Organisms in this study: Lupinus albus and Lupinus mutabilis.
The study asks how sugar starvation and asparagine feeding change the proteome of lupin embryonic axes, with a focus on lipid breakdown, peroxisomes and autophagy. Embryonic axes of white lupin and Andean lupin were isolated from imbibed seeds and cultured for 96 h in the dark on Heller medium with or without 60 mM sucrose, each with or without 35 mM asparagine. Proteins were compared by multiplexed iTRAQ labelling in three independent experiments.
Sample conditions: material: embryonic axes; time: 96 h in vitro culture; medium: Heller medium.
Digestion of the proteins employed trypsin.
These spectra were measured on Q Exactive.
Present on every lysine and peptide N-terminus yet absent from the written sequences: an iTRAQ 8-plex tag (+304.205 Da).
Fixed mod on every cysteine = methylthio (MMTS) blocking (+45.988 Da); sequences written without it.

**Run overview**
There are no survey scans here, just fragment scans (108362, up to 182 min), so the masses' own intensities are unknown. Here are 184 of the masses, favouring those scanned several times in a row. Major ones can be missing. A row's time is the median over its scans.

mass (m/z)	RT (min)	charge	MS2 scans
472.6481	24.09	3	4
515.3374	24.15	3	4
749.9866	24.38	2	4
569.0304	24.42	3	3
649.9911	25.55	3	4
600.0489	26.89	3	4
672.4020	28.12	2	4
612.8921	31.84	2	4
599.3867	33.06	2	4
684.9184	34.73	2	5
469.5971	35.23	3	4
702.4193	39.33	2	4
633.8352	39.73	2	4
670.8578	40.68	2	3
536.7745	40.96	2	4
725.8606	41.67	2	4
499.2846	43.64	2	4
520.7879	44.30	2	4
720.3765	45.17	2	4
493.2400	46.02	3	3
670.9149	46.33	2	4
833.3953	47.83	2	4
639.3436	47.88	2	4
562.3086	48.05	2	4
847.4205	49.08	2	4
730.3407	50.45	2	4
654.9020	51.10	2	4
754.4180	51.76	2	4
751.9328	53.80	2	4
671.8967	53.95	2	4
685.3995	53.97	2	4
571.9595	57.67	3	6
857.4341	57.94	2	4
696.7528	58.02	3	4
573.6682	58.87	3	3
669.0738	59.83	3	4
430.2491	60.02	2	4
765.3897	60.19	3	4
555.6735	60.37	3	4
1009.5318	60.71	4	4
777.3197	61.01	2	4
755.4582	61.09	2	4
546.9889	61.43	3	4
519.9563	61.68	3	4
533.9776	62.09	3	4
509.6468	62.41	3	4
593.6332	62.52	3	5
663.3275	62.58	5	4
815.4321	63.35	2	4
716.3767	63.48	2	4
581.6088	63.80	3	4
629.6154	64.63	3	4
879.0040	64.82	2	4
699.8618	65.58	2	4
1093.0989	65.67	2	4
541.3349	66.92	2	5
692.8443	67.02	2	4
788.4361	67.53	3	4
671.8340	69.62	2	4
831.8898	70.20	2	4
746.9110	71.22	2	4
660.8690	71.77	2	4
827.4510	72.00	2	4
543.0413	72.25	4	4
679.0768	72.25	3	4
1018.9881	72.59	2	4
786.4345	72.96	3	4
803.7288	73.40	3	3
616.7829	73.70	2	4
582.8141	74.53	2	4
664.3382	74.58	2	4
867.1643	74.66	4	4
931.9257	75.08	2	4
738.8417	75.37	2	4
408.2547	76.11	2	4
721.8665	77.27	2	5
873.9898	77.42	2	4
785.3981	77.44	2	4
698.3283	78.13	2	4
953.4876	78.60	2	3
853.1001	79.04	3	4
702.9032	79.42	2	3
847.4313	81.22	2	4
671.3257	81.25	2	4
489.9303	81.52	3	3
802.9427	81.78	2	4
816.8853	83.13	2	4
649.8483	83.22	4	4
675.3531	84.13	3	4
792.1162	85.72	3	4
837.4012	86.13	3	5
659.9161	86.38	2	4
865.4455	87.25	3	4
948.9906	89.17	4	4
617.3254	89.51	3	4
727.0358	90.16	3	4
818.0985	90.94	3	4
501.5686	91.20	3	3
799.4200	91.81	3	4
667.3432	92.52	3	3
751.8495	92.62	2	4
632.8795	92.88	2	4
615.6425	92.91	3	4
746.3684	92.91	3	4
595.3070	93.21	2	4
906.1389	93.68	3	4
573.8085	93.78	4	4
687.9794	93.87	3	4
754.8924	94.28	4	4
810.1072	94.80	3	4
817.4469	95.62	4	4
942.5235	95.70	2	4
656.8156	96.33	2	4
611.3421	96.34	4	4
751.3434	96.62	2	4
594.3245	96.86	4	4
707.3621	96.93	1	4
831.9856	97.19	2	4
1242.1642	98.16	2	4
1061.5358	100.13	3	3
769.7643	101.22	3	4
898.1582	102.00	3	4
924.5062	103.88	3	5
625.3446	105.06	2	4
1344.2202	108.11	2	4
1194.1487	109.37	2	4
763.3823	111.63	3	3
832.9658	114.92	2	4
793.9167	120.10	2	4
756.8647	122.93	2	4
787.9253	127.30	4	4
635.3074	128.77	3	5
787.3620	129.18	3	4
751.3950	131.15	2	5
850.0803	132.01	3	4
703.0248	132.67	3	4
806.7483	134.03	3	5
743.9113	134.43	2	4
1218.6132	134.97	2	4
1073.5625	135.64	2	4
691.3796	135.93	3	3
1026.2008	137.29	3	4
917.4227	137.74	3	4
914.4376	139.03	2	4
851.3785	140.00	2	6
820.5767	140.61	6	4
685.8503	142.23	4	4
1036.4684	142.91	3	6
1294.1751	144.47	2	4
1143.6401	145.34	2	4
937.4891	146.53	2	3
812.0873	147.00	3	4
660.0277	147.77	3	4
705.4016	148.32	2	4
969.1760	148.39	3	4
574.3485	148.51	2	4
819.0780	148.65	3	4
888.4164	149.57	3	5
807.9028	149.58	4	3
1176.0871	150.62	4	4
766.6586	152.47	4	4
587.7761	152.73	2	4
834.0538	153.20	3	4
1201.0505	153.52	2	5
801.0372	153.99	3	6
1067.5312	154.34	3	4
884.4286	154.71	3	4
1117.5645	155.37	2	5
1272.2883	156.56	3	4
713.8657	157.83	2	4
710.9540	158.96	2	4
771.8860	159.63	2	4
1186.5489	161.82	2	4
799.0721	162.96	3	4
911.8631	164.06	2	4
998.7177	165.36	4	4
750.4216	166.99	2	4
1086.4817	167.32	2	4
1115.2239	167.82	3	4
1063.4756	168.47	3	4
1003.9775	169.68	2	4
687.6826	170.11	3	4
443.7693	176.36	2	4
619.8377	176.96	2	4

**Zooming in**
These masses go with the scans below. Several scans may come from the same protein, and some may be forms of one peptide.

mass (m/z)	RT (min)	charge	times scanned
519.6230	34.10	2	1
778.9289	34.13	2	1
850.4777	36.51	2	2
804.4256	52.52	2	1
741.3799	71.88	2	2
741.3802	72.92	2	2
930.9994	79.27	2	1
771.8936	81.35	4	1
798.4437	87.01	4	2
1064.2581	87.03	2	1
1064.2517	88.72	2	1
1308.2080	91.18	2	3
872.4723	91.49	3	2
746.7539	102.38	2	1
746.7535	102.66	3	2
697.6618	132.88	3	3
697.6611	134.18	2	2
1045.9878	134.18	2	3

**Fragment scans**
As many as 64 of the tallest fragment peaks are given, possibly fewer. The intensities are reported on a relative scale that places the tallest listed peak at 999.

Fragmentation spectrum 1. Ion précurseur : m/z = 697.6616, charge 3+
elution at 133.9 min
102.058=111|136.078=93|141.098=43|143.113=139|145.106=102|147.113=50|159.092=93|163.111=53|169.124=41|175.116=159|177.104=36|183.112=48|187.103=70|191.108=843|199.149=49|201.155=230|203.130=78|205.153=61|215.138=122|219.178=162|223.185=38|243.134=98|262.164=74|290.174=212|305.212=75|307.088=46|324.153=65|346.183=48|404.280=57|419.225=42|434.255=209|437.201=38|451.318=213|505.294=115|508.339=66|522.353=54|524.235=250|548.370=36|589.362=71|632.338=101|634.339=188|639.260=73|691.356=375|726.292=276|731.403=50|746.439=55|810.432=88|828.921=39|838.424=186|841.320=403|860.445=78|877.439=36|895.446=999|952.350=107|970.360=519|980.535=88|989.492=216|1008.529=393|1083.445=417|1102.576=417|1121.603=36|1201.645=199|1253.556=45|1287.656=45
ID: EAEGFGIIEDSDSLCR (firm)
Source protein: Bifunctional aspartate aminotransferase and glutamate/aspartate-prephenate aminotransferase (LLUT_LOCUS26201, A0AAV1XTJ1, Lupinus luteus)
Peaks accounted for: 175.12 -> y1, 215.14 -> int IE-CO, 243.13 -> int IE, 305.21 -> intact tag, 307.09 -> y2-NH3, 434.26 -> b1, 437.20 -> y3, 505.29 -> b2, 524.24 -> y4, 634.34 -> b3, 639.26 -> y5, 691.36 -> b4, 726.29 -> y6, 810.43 -> a5, 838.42 -> b5, 841.32 -> y7, 877.44 -> b6-H2O, 895.45 -> b6, 952.35 -> y8-H2O, 970.36 -> y8, 980.54 -> a7, 1008.53 -> b7, 1083.45 -> y9, 1121.60 -> b8, 1253.56 -> y11

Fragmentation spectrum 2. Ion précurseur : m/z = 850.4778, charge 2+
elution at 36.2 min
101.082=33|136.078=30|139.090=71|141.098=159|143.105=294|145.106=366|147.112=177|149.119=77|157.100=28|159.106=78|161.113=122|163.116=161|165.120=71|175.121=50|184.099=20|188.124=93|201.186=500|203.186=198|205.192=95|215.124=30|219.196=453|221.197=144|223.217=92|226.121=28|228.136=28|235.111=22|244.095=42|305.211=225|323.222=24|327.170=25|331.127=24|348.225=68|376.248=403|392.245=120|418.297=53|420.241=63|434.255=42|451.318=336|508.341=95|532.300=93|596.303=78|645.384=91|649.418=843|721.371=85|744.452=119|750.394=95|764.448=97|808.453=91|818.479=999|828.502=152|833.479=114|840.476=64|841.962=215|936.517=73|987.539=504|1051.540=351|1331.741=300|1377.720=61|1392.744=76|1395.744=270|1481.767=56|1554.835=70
ID: SGM(ox)LVQDPTK (firm)
Source protein: Uncharacterized protein (LLUT_LOCUS16866, A0AAV1X4F5, Lupinus luteus)
Peaks accounted for: 305.21 -> intact tag, 392.25 -> b1, 451.32 -> y1, 532.30 -> b3-CH4SO, 596.30 -> b3, 645.38 -> b4-CH4SO, 649.42 -> y3, 744.45 -> b5-CH4SO, 764.45 -> y4, 808.45 -> b5, 818.48 -> precursor-CH4SO++, 841.96 -> precursor-NH3++, 936.52 -> b6, 987.54 -> b7-CH4SO, 1051.54 -> b7

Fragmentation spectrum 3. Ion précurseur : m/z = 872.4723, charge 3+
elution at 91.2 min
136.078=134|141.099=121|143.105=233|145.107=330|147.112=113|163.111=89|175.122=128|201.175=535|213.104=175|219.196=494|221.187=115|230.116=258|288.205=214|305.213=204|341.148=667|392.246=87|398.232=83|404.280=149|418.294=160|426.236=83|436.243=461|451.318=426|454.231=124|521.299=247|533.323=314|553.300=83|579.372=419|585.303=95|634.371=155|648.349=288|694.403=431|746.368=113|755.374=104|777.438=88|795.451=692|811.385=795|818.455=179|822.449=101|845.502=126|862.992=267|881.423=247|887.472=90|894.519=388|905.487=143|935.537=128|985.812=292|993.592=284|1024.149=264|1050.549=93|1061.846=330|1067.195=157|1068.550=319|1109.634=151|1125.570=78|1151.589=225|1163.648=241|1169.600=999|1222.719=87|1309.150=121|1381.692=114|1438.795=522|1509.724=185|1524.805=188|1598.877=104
ID: VEN(deam)GISYTPDQIVVTN(deam)GAK (firm)
Source protein: Bifunctional aspartate aminotransferase and glutamate/aspartate-prephenate aminotransferase (LLUT_LOCUS26201, A0AAV1XTJ1, Lupinus luteus)
Peaks accounted for: 305.21 -> intact tag, 341.15 -> int PDQ, 398.23 -> y5++, 404.28 -> b1, 451.32 -> y1, 454.23 -> int PDQI, 533.32 -> b2, 553.30 -> int PDQIV, 579.37 -> y3, 648.35 -> b3, 694.40 -> y4, 777.44 -> y5-H2O, 795.45 -> y5, 818.46 -> b5, 887.47 -> b6-H2O, 894.52 -> y6, 905.49 -> b6, 993.59 -> y7, 1050.55 -> b7-H2O, 1068.55 -> b7, 1151.59 -> b8-H2O, 1169.60 -> b8, 1509.72 -> b11

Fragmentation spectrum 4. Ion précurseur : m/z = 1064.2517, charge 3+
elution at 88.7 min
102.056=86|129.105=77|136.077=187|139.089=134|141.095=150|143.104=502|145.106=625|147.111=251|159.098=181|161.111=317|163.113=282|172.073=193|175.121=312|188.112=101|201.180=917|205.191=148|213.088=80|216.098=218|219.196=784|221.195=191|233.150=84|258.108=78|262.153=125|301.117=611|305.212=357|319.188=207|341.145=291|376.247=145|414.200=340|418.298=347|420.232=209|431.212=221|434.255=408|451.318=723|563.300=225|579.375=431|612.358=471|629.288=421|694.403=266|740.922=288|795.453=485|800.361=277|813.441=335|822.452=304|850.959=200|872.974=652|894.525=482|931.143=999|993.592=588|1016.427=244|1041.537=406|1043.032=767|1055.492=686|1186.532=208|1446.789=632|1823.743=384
ID: LKEEN(deam)GISYTPDQIVVTN(deam)GAK (good)
Source protein: a variant or close relative of Bifunctional aspartate aminotransferase and glutamate/aspartate-prephenate aminotransferase (LLUT_LOCUS26201, A0AAV1XTJ1, Lupinus luteus)
Peaks accounted for: 102.06 -> imm(E), 136.08 -> imm(Y), 305.21 -> intact tag, 341.15 -> int PDQ, 418.30 -> b1, 451.32 -> y1, 579.38 -> y3, 612.36 -> b5++, 694.40 -> y4, 740.92 -> b8++, 795.45 -> y5, 813.44 -> b9-H2O++, 822.45 -> b9++, 872.97 -> b10++, 894.53 -> y6, 993.59 -> y7, 1043.03 -> b13++, 1446.79 -> y11

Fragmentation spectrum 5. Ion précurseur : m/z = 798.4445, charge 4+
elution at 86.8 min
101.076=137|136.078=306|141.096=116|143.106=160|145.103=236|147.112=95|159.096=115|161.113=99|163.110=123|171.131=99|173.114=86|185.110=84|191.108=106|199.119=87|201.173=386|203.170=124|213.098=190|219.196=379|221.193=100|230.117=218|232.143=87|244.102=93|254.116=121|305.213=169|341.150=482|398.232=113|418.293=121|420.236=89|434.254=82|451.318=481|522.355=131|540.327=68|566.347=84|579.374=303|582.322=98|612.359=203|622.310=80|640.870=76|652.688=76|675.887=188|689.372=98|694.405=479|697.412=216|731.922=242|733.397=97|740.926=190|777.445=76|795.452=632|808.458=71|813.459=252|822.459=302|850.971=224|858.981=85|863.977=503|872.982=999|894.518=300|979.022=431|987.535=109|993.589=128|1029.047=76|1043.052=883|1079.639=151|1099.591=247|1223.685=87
The same neutral mass as scan 4, at another charge, but 2 min earlier. Shared peaks include that scan's b10++, b13++, y1, y3, y4, y5, y6 and y7.
ID: LKEEN(deam)GISYTPDQIVVTN(deam)GAK (good)
Source protein: a variant or close relative of Bifunctional aspartate aminotransferase and glutamate/aspartate-prephenate aminotransferase (LLUT_LOCUS26201, A0AAV1XTJ1, Lupinus luteus)
Peaks accounted for: 305.21 -> intact tag, 398.23 -> y5++, 418.29 -> b1, 451.32 -> y1, 522.36 -> y2, 579.37 -> y3, 612.36 -> b5++, 640.87 -> b6++, 694.41 -> y4, 697.41 -> b7++, 731.92 -> b8-H2O++, 740.93 -> b8++, 777.45 -> y5-H2O, 795.45 -> y5, 813.46 -> b9-H2O++, 822.46 -> b9++, 863.98 -> b10-H2O++, 872.98 -> b10++, 894.52 -> y6, 979.02 -> b12++, 993.59 -> y7, 1043.05 -> b13++, 1099.59 -> b14++

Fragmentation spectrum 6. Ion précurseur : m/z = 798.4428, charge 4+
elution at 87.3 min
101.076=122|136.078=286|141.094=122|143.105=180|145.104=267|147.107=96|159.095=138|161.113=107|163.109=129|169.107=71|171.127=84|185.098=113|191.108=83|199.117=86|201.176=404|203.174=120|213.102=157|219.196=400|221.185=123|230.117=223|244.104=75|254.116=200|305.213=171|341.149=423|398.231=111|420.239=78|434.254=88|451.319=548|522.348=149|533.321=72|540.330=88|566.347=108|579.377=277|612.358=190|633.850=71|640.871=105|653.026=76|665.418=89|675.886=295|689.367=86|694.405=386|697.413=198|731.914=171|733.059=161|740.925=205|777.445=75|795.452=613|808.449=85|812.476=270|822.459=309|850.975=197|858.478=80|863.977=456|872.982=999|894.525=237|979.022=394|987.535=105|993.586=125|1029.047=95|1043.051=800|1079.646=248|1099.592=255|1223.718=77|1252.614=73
Same precursor as scan 5. Recurring here: that scan's b14++, y1, y3, y4, y5, y5++, y6 and y7.
ID: LKEEN(deam)GISYTPDQIVVTN(deam)GAK (good)
Source protein: a variant or close relative of Bifunctional aspartate aminotransferase and glutamate/aspartate-prephenate aminotransferase (LLUT_LOCUS26201, A0AAV1XTJ1, Lupinus luteus)
Peaks accounted for: 136.08 -> imm(Y), 305.21 -> intact tag, 398.23 -> y5++, 451.32 -> y1, 579.38 -> y3, 612.36 -> b5++, 640.87 -> b6++, 694.41 -> y4, 697.41 -> b7++, 731.91 -> b8-H2O++, 740.93 -> b8++, 777.45 -> y5-H2O, 795.45 -> y5, 822.46 -> b9++, 863.98 -> b10-H2O++, 872.98 -> b10++, 894.53 -> y6, 979.02 -> b12++, 993.59 -> y7, 1043.05 -> b13++, 1099.59 -> b14++, 1223.72 -> b5

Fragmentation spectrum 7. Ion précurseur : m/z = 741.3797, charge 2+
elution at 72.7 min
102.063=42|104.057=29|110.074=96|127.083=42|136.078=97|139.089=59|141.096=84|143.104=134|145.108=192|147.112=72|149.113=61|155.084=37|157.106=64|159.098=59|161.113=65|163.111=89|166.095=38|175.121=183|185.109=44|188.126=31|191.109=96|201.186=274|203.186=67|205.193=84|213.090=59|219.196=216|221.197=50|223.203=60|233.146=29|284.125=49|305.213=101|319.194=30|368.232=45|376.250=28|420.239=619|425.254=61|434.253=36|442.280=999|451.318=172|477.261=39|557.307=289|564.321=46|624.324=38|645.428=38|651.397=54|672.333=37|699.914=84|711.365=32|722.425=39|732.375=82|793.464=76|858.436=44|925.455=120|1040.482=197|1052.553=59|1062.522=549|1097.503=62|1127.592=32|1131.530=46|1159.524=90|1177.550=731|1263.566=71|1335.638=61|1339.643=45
ID: N(deam)GFSVDDGPLR (firm)
Source protein: Uncharacterized protein (LLUT_LOCUS16866, A0AAV1X4F5, Lupinus luteus)
Peaks accounted for: 175.12 -> y1, 305.21 -> intact tag, 368.23 -> y3-NH3, 420.24 -> b1, 425.25 -> y4-NH3, 442.28 -> y4, 477.26 -> b2, 557.31 -> y5, 624.32 -> b3, 672.33 -> y6, 711.37 -> b4, 732.38 -> precursor-H2O++, 858.44 -> y8, 925.46 -> b6, 1040.48 -> b7, 1062.52 -> y10, 1097.50 -> b8, 1177.55 -> b9-NH3

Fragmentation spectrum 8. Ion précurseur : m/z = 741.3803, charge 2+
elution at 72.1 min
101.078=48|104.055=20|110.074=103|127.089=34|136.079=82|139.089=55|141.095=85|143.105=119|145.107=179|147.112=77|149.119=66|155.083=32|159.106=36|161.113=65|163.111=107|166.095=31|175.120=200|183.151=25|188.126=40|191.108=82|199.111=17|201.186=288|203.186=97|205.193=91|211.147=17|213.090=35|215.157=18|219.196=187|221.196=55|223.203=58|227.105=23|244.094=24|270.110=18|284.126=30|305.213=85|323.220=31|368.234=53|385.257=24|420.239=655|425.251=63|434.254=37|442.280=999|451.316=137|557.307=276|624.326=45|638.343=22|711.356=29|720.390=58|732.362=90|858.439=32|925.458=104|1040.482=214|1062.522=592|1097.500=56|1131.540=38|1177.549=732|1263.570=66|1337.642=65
The same precursor as scan 7. Recurring here: that scan's b6, b7, b8, y1, y4, y5, y8 and y10.
ID: N(deam)GFSVDDGPLR (firm)
Source protein: Uncharacterized protein (LLUT_LOCUS16866, A0AAV1X4F5, Lupinus luteus)
Peaks accounted for: 155.08 -> int GP, 175.12 -> y1, 183.15 -> int PL-CO, 211.15 -> int PL, 270.11 -> int DGP, 305.21 -> intact tag, 368.23 -> y3-NH3, 385.26 -> y3, 420.24 -> b1, 425.25 -> y4-NH3, 442.28 -> y4, 557.31 -> y5, 624.33 -> b3, 711.36 -> b4, 732.36 -> precursor-H2O++, 858.44 -> y8, 925.46 -> b6, 1040.48 -> b7, 1062.52 -> y10, 1097.50 -> b8, 1177.55 -> b9-NH3

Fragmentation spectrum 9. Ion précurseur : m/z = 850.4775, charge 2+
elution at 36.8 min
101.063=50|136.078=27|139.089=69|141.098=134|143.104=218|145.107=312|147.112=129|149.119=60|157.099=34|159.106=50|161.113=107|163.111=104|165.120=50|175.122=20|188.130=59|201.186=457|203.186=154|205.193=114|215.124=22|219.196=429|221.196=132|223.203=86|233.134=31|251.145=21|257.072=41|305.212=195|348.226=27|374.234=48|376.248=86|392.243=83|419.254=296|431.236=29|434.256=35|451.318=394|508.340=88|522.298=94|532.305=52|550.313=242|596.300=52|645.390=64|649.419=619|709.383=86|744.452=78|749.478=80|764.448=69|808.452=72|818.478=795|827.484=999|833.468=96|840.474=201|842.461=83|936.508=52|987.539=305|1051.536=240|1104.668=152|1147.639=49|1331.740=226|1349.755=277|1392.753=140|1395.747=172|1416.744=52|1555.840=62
The same precursor as scan 2. The peaks in common include scan 2's b1, b3, b5, b6, b7, y1, y3 and y4.
ID: SGM(ox)LVQDPTK (firm)
Source protein: Uncharacterized protein (LLUT_LOCUS16866, A0AAV1X4F5, Lupinus luteus)
Peaks accounted for: 305.21 -> intact tag, 392.24 -> b1, 451.32 -> y1, 532.31 -> b3-CH4SO, 596.30 -> b3, 645.39 -> b4-CH4SO, 649.42 -> y3, 709.38 -> b4, 744.45 -> b5-CH4SO, 764.45 -> y4, 808.45 -> b5, 818.48 -> precursor-CH4SO++, 936.51 -> b6, 987.54 -> b7-CH4SO, 1051.54 -> b7

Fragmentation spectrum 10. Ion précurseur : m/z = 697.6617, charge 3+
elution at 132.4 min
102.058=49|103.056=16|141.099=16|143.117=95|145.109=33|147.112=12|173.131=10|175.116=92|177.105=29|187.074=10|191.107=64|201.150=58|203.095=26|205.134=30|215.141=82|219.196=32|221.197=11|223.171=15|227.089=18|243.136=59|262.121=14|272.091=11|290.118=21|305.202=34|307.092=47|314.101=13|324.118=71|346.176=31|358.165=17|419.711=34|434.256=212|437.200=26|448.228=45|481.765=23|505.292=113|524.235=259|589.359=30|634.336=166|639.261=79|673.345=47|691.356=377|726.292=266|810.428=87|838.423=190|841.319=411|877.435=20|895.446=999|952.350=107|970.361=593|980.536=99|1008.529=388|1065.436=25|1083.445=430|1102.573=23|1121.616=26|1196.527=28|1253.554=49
Same precursor as scan 1, but 2 min earlier. Recurring here: scan 1's y3, y4, y5, y6, y7, y8, y9 and y11.
ID: EAEGFGIIEDSDSLCR (firm)
Source protein: Bifunctional aspartate aminotransferase and glutamate/aspartate-prephenate aminotransferase (LLUT_LOCUS26201, A0AAV1XTJ1, Lupinus luteus)
Peaks accounted for: 215.14 -> int IE-CO, 243.14 -> int IE, 262.12 -> int GFG, 307.09 -> y2-NH3, 324.12 -> y2, 434.26 -> b1, 437.20 -> y3, 505.29 -> b2, 524.24 -> y4, 634.34 -> b3, 639.26 -> y5, 673.35 -> b4-H2O, 691.36 -> b4, 726.29 -> y6, 810.43 -> a5, 838.42 -> b5, 841.32 -> y7, 877.44 -> b6-H2O, 895.45 -> b6, 952.35 -> y8-H2O, 970.36 -> y8, 980.54 -> a7, 1008.53 -> b7, 1065.44 -> y9-H2O, 1083.45 -> y9, 1121.62 -> b8, 1196.53 -> y10, 1253.55 -> y11

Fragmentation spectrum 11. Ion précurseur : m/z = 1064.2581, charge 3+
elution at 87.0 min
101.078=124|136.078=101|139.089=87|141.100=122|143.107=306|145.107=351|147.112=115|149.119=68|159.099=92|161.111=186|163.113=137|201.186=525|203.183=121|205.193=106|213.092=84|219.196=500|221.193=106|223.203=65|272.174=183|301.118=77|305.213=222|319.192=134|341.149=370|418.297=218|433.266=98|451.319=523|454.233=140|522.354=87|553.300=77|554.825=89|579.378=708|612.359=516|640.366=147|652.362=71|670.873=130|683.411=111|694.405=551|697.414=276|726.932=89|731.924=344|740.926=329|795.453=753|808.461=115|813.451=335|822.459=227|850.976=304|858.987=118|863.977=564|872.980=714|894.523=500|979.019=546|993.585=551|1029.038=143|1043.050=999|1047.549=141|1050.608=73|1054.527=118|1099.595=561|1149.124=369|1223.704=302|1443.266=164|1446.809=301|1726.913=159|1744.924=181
Same neutral mass as scan 5, in a different charge state and at about the same time. The peaks in common include scan 5's b14++, y1, y2, y3, y4, y5, y6 and y7.
ID: LKEEN(deam)GISYTPDQIVVTN(deam)GAK (firm)
Source protein: a variant or close relative of Bifunctional aspartate aminotransferase and glutamate/aspartate-prephenate aminotransferase (LLUT_LOCUS26201, A0AAV1XTJ1, Lupinus luteus)
Peaks accounted for: 136.08 -> imm(Y), 305.21 -> intact tag, 418.30 -> b1, 451.32 -> y1, 454.23 -> int PDQI, 522.35 -> y2, 553.30 -> int PDQIV, 579.38 -> y3, 612.36 -> b5++, 652.36 -> int PDQIVV, 694.41 -> y4, 697.41 -> b7++, 731.92 -> b8-H2O++, 740.93 -> b8++, 795.45 -> y5, 813.45 -> b9-H2O++, 822.46 -> b9++, 863.98 -> b10-H2O++, 872.98 -> b10++, 894.52 -> y6, 979.02 -> b12++, 993.59 -> y7, 1043.05 -> b13++, 1099.60 -> b14++, 1149.12 -> b15++, 1223.70 -> b5, 1446.81 -> y11

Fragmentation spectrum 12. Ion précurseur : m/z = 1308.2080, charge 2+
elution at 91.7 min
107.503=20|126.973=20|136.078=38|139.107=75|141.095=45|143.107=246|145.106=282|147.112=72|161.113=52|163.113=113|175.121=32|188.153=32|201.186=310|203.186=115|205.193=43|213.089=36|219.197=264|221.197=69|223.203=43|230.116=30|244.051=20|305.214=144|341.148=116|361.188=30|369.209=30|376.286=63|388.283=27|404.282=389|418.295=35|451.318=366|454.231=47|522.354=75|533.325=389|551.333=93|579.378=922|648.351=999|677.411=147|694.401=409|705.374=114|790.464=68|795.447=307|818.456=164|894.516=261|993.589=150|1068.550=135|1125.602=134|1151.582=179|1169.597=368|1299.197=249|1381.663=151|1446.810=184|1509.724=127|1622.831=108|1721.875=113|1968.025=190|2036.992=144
Same neutral mass as scan 3, at another charge. Shared peaks include that scan's b8, b11, y1, y3, y4, y5, y6 and y7.
ID: VEN(deam)GISYTPDQIVVTN(deam)GAK (firm)
Source protein: Bifunctional aspartate aminotransferase and glutamate/aspartate-prephenate aminotransferase (LLUT_LOCUS26201, A0AAV1XTJ1, Lupinus luteus)
Peaks accounted for: 136.08 -> imm(Y), 213.09 -> int PD, 305.21 -> intact tag, 341.15 -> int PDQ, 376.29 -> a1, 404.28 -> b1, 451.32 -> y1, 454.23 -> int PDQI, 522.35 -> y2, 533.33 -> b2, 579.38 -> y3, 648.35 -> b3, 694.40 -> y4, 705.37 -> b4, 790.46 -> a5, 795.45 -> y5, 818.46 -> b5, 894.52 -> y6, 993.59 -> y7, 1068.55 -> b7, 1151.58 -> b8-H2O, 1169.60 -> b8, 1299.20 -> precursor-H2O++, 1381.66 -> b10, 1446.81 -> y11, 1509.72 -> b11, 1622.83 -> b12, 1721.88 -> b13, 1968.03 -> y16, 2036.99 -> b16

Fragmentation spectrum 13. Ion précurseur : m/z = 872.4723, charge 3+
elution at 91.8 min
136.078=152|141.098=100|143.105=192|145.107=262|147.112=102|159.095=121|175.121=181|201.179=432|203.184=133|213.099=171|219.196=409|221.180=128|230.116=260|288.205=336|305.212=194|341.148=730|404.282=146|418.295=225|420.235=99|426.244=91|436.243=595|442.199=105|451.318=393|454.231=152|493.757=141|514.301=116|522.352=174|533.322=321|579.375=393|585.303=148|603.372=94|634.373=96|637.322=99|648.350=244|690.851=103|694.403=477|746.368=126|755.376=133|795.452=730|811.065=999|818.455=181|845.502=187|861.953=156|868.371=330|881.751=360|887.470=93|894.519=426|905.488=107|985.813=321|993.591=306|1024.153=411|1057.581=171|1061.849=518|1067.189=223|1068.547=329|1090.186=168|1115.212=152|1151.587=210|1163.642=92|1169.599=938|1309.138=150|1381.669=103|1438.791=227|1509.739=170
The same precursor as scan 3. Recurring here: that scan's b8, b11, y1, y3, y4, y5, y6 and y7.
ID: VEN(deam)GISYTPDQIVVTN(deam)GAK (firm)
Source protein: Bifunctional aspartate aminotransferase and glutamate/aspartate-prephenate aminotransferase (LLUT_LOCUS26201, A0AAV1XTJ1, Lupinus luteus)
Peaks accounted for: 136.08 -> imm(Y), 305.21 -> intact tag, 341.15 -> int PDQ, 404.28 -> b1, 451.32 -> y1, 454.23 -> int PDQI, 522.35 -> y2, 533.32 -> b2, 579.38 -> y3, 648.35 -> b3, 694.40 -> y4, 795.45 -> y5, 818.46 -> b5, 887.47 -> b6-H2O, 894.52 -> y6, 905.49 -> b6, 993.59 -> y7, 1068.55 -> b7, 1151.59 -> b8-H2O, 1169.60 -> b8, 1381.67 -> b10, 1509.74 -> b11

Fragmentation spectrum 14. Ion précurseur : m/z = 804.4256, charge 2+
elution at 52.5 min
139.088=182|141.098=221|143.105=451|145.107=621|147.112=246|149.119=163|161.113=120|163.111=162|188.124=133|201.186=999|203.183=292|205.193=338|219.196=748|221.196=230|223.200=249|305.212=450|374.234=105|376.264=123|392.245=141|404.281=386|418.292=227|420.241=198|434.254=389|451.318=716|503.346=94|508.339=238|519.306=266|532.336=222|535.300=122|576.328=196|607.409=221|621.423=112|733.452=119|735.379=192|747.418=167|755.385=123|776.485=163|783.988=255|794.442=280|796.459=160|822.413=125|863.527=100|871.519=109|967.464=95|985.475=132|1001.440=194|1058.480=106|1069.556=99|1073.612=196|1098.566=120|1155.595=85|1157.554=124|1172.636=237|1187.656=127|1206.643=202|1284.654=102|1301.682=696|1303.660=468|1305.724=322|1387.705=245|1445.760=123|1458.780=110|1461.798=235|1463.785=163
ID: SFSEMDGVK (good)
Source protein: Bifunctional aspartate aminotransferase and glutamate/aspartate-prephenate aminotransferase (LLUT_LOCUS26201, A0AAV1XTJ1, Lupinus luteus)
Peaks accounted for: 305.21 -> intact tag, 392.25 -> b1, 451.32 -> y1, 607.41 -> y3, 755.39 -> b4, 1001.44 -> b6, 1058.48 -> b7, 1069.56 -> y7, 1157.55 -> b8
Probably co-isolated: ETAESYLGK, 2+, precursor 803.45. Ions: 508.34 -> y2, 535.30 -> b2, 621.42 -> y3, 735.38 -> b4, 822.41 -> b5, 871.52 -> y5, 985.48 -> b6, 1098.57 -> b7

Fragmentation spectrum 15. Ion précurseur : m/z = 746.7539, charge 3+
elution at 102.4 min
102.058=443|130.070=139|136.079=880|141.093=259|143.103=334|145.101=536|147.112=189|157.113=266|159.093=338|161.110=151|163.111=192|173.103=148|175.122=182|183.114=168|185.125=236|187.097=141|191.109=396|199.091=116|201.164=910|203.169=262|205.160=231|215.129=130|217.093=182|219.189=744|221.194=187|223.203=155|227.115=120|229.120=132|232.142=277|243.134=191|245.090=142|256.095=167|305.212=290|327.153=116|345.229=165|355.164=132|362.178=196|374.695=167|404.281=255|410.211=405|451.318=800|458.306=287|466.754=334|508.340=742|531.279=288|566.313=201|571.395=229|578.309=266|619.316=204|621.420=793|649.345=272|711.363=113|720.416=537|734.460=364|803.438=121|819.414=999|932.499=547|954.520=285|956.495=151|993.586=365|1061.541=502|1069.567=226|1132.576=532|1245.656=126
ID: NAEEAIQ(deam)ALN(deam)GTVIGK (firm)
Source protein: Putative RNA recognition motif domain-containing protein (Lalb_Chr05g0219041, A0A6A5MFW0, Lupinus albus)
Peaks accounted for: 305.21 -> intact tag, 451.32 -> y1, 508.34 -> y2, 621.42 -> y3, 819.41 -> b5, 932.50 -> b6, 993.59 -> y7, 1061.54 -> b7, 1132.58 -> b8, 1245.66 -> b9

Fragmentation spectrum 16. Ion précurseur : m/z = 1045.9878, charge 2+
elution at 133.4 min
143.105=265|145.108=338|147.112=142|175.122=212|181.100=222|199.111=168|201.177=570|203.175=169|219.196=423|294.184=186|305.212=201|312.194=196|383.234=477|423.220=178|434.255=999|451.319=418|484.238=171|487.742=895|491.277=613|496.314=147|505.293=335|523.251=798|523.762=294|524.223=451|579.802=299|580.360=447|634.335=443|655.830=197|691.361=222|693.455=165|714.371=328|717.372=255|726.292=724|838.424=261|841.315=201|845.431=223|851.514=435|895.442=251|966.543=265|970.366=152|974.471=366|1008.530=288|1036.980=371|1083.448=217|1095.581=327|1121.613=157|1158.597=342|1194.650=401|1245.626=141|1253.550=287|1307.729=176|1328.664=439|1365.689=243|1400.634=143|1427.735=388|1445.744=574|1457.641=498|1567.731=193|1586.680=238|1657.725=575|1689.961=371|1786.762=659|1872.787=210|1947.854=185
The same neutral mass as scan 1, at another charge and at about the same time. Recurring here: scan 1's b8, y1, y4, y6, y7, y8, y9 and y11.
ID: EAEGFGIIEDSDSLCR (firm)
Source protein: Bifunctional aspartate aminotransferase and glutamate/aspartate-prephenate aminotransferase (LLUT_LOCUS26201, A0AAV1XTJ1, Lupinus luteus)
Peaks accounted for: 175.12 -> y1, 305.21 -> intact tag, 434.26 -> b1, 505.29 -> b2, 524.22 -> y4, 634.34 -> b3, 691.36 -> b4, 726.29 -> y6, 838.42 -> b5, 841.32 -> y7, 895.44 -> b6, 970.37 -> y8, 1008.53 -> b7, 1036.98 -> precursor-H2O++, 1083.45 -> y9, 1121.61 -> b8, 1253.55 -> y11, 1365.69 -> b10, 1400.63 -> y12, 1457.64 -> y13, 1567.73 -> b12, 1586.68 -> y14, 1657.73 -> y15

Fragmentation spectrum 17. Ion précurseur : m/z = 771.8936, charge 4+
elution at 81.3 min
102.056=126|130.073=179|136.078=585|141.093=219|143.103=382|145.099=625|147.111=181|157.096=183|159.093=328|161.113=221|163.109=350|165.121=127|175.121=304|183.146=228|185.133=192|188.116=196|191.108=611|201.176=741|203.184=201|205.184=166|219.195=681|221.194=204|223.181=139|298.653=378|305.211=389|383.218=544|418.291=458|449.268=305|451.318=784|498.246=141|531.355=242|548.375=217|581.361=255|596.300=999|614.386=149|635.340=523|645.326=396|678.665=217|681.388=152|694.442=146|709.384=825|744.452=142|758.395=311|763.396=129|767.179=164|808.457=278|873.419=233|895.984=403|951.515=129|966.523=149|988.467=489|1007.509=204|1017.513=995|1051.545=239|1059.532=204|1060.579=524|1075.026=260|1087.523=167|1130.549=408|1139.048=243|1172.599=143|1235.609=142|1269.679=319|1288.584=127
Relative to scan 2, the neutral mass is about 1384.60 Da heavier. Recurring here: that scan's b3, b5 and b7.
ID: SGM(ox)LVQDPTKDNSVDN(deam)IFDHAR (firm)
Source protein: Uncharacterized protein (LLUT_LOCUS16866, A0AAV1X4F5, Lupinus luteus)
Peaks accounted for: 175.12 -> y1, 305.21 -> intact tag, 383.22 -> y3, 449.27 -> b2, 498.25 -> y4, 596.30 -> b3, 678.67 -> y15+++, 681.39 -> a4, 709.38 -> b4, 744.45 -> b5-CH4SO, 758.40 -> y6, 808.46 -> b5, 873.42 -> y7, 988.47 -> y8, 1017.51 -> y15++, 1051.55 -> b7, 1075.03 -> y16++, 1087.52 -> y9, 1130.55 -> y17-NH3++, 1139.05 -> y17++, 1288.58 -> y11

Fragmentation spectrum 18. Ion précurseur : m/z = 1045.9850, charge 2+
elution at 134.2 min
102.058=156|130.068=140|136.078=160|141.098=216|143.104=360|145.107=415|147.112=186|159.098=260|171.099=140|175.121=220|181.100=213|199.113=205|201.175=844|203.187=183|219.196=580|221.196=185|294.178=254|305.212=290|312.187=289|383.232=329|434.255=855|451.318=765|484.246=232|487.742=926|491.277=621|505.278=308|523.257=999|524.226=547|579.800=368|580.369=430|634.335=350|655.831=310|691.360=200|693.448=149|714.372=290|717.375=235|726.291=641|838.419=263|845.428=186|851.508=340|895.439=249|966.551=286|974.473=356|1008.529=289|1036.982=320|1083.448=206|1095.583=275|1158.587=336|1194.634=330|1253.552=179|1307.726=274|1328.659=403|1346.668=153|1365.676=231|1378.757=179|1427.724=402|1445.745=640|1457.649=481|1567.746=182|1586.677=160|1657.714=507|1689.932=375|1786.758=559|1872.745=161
The same precursor as scan 16. The peaks in common include that scan's y1, y4, y6, y9, y11, y13, y14 and y15.
ID: EAEGFGIIEDSDSLCR (firm)
Source protein: Bifunctional aspartate aminotransferase and glutamate/aspartate-prephenate aminotransferase (LLUT_LOCUS26201, A0AAV1XTJ1, Lupinus luteus)
Peaks accounted for: 175.12 -> y1, 305.21 -> intact tag, 434.26 -> b1, 524.23 -> y4, 634.34 -> b3, 691.36 -> b4, 726.29 -> y6, 838.42 -> b5, 895.44 -> b6, 1008.53 -> b7, 1036.98 -> precursor-H2O++, 1083.45 -> y9, 1253.55 -> y11, 1365.68 -> b10, 1457.65 -> y13, 1567.75 -> b12, 1586.68 -> y14, 1657.71 -> y15

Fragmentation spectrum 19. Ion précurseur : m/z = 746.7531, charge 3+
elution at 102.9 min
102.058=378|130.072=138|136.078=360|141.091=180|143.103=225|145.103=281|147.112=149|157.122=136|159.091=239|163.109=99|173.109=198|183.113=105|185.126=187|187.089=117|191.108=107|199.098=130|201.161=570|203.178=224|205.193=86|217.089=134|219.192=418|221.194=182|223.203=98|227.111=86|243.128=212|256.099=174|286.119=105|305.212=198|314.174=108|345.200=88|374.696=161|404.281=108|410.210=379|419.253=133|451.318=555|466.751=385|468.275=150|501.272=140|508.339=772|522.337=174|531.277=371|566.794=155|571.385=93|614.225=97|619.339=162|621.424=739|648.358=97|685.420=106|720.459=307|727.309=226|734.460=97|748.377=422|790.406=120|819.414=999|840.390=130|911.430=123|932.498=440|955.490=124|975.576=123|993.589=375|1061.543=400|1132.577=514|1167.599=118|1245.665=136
Same precursor as scan 15. Recurring here: scan 15's b6, b7, b8, b9, y1, y2, y3 and y7.
ID: NAEEAIQ(deam)ALN(deam)GTVIGK (firm)
Source protein: Putative RNA recognition motif domain-containing protein (Lalb_Chr05g0219041, A0A6A5MFW0, Lupinus albus)
Peaks accounted for: 305.21 -> intact tag, 419.25 -> b1, 451.32 -> y1, 508.34 -> y2, 619.34 -> b3, 621.42 -> y3, 748.38 -> b4, 819.41 -> b5, 932.50 -> b6, 975.58 -> y7-H2O, 993.59 -> y7, 1061.54 -> b7, 1132.58 -> b8, 1245.67 -> b9

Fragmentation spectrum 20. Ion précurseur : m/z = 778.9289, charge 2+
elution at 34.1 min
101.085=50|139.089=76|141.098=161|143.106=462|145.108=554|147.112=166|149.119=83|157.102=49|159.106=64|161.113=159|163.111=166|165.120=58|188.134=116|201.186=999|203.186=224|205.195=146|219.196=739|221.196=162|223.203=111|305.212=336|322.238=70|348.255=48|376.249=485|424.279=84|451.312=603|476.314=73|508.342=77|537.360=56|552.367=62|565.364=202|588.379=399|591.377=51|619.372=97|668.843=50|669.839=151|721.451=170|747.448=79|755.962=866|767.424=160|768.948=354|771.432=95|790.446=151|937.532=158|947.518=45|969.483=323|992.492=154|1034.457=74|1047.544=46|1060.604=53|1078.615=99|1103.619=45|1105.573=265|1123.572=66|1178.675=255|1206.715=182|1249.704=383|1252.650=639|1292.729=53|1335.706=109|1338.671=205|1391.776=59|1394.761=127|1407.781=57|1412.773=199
ID: FISDSDHK (firm)
Source protein: 3-methyl-2-oxobutanoate dehydrogenase (2-methylpropanoyl-transferring) (Lalb_Chr08g0240911, A0A6A4Q5E4, Lupinus albus)
Peaks accounted for: 305.21 -> intact tag, 424.28 -> a1, 451.31 -> y1, 537.36 -> a2, 565.36 -> b2, 588.38 -> y2, 767.42 -> b4, 790.45 -> y4, 969.48 -> b6, 992.49 -> y6, 1105.57 -> y7

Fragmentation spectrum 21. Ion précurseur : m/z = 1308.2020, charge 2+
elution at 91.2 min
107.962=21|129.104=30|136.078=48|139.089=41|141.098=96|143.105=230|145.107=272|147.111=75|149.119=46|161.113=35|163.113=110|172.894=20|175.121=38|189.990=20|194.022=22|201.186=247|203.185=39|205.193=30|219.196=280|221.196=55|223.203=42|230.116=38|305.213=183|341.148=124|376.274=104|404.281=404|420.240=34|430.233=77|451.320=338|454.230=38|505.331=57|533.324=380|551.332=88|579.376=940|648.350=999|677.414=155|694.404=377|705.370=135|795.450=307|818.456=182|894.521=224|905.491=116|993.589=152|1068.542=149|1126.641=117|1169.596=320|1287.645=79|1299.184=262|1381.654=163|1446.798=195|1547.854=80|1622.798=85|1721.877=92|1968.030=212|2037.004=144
The same neutral mass as scan 3, at another charge and at about the same time. Recurring here: that scan's b7, b8, y1, y3, y4, y5, y6 and y7.
ID: VEN(deam)GISYTPDQIVVTN(deam)GAK (firm)
Source protein: Bifunctional aspartate aminotransferase and glutamate/aspartate-prephenate aminotransferase (LLUT_LOCUS26201, A0AAV1XTJ1, Lupinus luteus)
Peaks accounted for: 136.08 -> imm(Y), 305.21 -> intact tag, 404.28 -> b1, 451.32 -> y1, 454.23 -> int PDQI, 505.33 -> a2, 533.32 -> b2, 579.38 -> y3, 648.35 -> b3, 694.40 -> y4, 705.37 -> b4, 795.45 -> y5, 818.46 -> b5, 894.52 -> y6, 905.49 -> b6, 993.59 -> y7, 1068.54 -> b7, 1169.60 -> b8, 1299.18 -> precursor-H2O++, 1381.65 -> b10, 1446.80 -> y11, 1547.85 -> y12, 1622.80 -> b12, 1721.88 -> b13, 1968.03 -> y16, 2037.00 -> b16

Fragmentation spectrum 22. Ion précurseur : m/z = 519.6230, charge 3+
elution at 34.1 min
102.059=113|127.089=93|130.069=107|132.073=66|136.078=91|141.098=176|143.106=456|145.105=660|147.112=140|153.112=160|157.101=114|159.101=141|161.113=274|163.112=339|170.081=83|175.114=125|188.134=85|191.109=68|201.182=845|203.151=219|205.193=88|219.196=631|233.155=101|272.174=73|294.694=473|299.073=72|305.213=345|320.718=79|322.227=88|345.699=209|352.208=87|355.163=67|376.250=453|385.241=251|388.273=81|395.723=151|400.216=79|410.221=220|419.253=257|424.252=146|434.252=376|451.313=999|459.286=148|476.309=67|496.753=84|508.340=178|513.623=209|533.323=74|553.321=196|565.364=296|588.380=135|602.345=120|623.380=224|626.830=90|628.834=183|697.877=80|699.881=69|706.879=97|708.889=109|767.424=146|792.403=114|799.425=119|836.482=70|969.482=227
Same neutral mass as scan 20, in a different charge state and at about the same time. The peaks in common include scan 20's b2, b4, b6, y1 and y2.
ID: FISDSDHK (firm)
Source protein: 3-methyl-2-oxobutanoate dehydrogenase (2-methylpropanoyl-transferring) (Lalb_Chr08g0240911, A0A6A4Q5E4, Lupinus albus)
Peaks accounted for: 294.69 -> y2++, 305.21 -> intact tag, 352.21 -> y3++, 395.72 -> y4++, 451.31 -> y1, 496.75 -> y6++, 513.62 -> precursor-H2O+++, 565.36 -> b2, 588.38 -> y2, 767.42 -> b4, 969.48 -> b6

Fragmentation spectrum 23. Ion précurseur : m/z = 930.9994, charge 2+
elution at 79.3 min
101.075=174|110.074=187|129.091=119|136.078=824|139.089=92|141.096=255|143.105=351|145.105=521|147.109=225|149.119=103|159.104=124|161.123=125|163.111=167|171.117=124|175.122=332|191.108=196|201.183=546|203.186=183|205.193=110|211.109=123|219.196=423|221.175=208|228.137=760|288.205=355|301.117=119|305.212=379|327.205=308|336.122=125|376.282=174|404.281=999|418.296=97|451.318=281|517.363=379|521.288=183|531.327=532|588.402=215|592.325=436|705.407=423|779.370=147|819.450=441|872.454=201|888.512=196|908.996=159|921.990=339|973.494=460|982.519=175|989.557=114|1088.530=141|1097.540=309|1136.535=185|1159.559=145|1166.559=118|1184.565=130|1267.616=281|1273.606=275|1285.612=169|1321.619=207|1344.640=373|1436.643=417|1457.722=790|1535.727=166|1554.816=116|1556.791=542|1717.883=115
ID: VLANADTPEDAITAR (firm)
Source protein: Pyruvate, phosphate dikinase (Lalb_Chr13g0303991, A0A6A4PKG7, Lupinus albus)
Peaks accounted for: 175.12 -> y1, 301.12 -> int NAD, 305.21 -> intact tag, 376.28 -> a1, 404.28 -> b1, 517.36 -> b2, 531.33 -> y5, 588.40 -> b3, 872.45 -> y8, 888.51 -> b6, 921.99 -> precursor-H2O++, 973.49 -> y9, 989.56 -> b7, 1088.53 -> y10, 1159.56 -> y11, 1273.61 -> y12, 1344.64 -> y13, 1457.72 -> y14

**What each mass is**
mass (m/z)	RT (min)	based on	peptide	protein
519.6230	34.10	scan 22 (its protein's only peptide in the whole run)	FISDSDHK	3-methyl-2-oxobutanoate dehydrogenase (2-methylpropanoyl-transferring) (A0A6A4Q5E4) (rests on one peptide)
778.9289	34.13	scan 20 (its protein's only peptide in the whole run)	FISDSDHK	3-methyl-2-oxobutanoate dehydrogenase (2-methylpropanoyl-transferring) (A0A6A4Q5E4) (rests on one peptide)
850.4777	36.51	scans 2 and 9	SGM(ox)LVQDPTK	Uncharacterized protein (A0AAV1X4F5)
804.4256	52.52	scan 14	SFSEMDGVK	Bifunctional aspartate aminotransferase and glutamate/aspartate-prephenate aminotransferase (A0AAV1XTJ1)
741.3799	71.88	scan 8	N(deam)GFSVDDGPLR	Uncharacterized protein (A0AAV1X4F5)
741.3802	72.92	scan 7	N(deam)GFSVDDGPLR	Uncharacterized protein (A0AAV1X4F5)
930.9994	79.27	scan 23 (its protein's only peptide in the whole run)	VLANADTPEDAITAR	Pyruvate, phosphate dikinase (A0A6A4PKG7) (rests on one peptide)
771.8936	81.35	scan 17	SGM(ox)LVQDPTKDNSVDN(deam)IFDHAR	Uncharacterized protein (A0AAV1X4F5)
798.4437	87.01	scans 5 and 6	LKEEN(deam)GISYTPDQIVVTN(deam)GAK	a variant or close relative of Bifunctional aspartate aminotransferase and glutamate/aspartate-prephenate aminotransferase (A0AAV1XTJ1)
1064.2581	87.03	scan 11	LKEEN(deam)GISYTPDQIVVTN(deam)GAK	a variant or close relative of Bifunctional aspartate aminotransferase and glutamate/aspartate-prephenate aminotransferase (A0AAV1XTJ1)
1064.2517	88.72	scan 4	LKEEN(deam)GISYTPDQIVVTN(deam)GAK	a variant or close relative of Bifunctional aspartate aminotransferase and glutamate/aspartate-prephenate aminotransferase (A0AAV1XTJ1)
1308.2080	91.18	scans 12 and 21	VEN(deam)GISYTPDQIVVTN(deam)GAK	Bifunctional aspartate aminotransferase and glutamate/aspartate-prephenate aminotransferase (A0AAV1XTJ1)
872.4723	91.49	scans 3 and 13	VEN(deam)GISYTPDQIVVTN(deam)GAK	Bifunctional aspartate aminotransferase and glutamate/aspartate-prephenate aminotransferase (A0AAV1XTJ1)
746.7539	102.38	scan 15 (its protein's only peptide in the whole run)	NAEEAIQ(deam)ALN(deam)GTVIGK	Putative RNA recognition motif domain-containing protein (A0A6A5MFW0) (rests on one peptide)
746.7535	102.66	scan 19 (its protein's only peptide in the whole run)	NAEEAIQ(deam)ALN(deam)GTVIGK	Putative RNA recognition motif domain-containing protein (A0A6A5MFW0) (rests on one peptide)
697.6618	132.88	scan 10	EAEGFGIIEDSDSLCR	Bifunctional aspartate aminotransferase and glutamate/aspartate-prephenate aminotransferase (A0AAV1XTJ1)
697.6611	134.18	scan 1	EAEGFGIIEDSDSLCR	Bifunctional aspartate aminotransferase and glutamate/aspartate-prephenate aminotransferase (A0AAV1XTJ1)
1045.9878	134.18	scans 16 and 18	EAEGFGIIEDSDSLCR	Bifunctional aspartate aminotransferase and glutamate/aspartate-prephenate aminotransferase (A0AAV1XTJ1)

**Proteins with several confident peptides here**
- Scans 1, 3, 4, 5, 6, 10, 11, 12, 13, 14, 16, 18 and 21: 4 peptides of Bifunctional aspartate aminotransferase and glutamate/aspartate-prephenate aminotransferase (LLUT_LOCUS26201, A0AAV1XTJ1, Lupinus luteus) or of its close relatives.
- Scans 2, 7, 8, 9 and 17: 3 peptides of Uncharacterized protein (LLUT_LOCUS16866, A0AAV1X4F5, Lupinus luteus). These scans cover residues 150-171 and 219-229 of its 403 residues.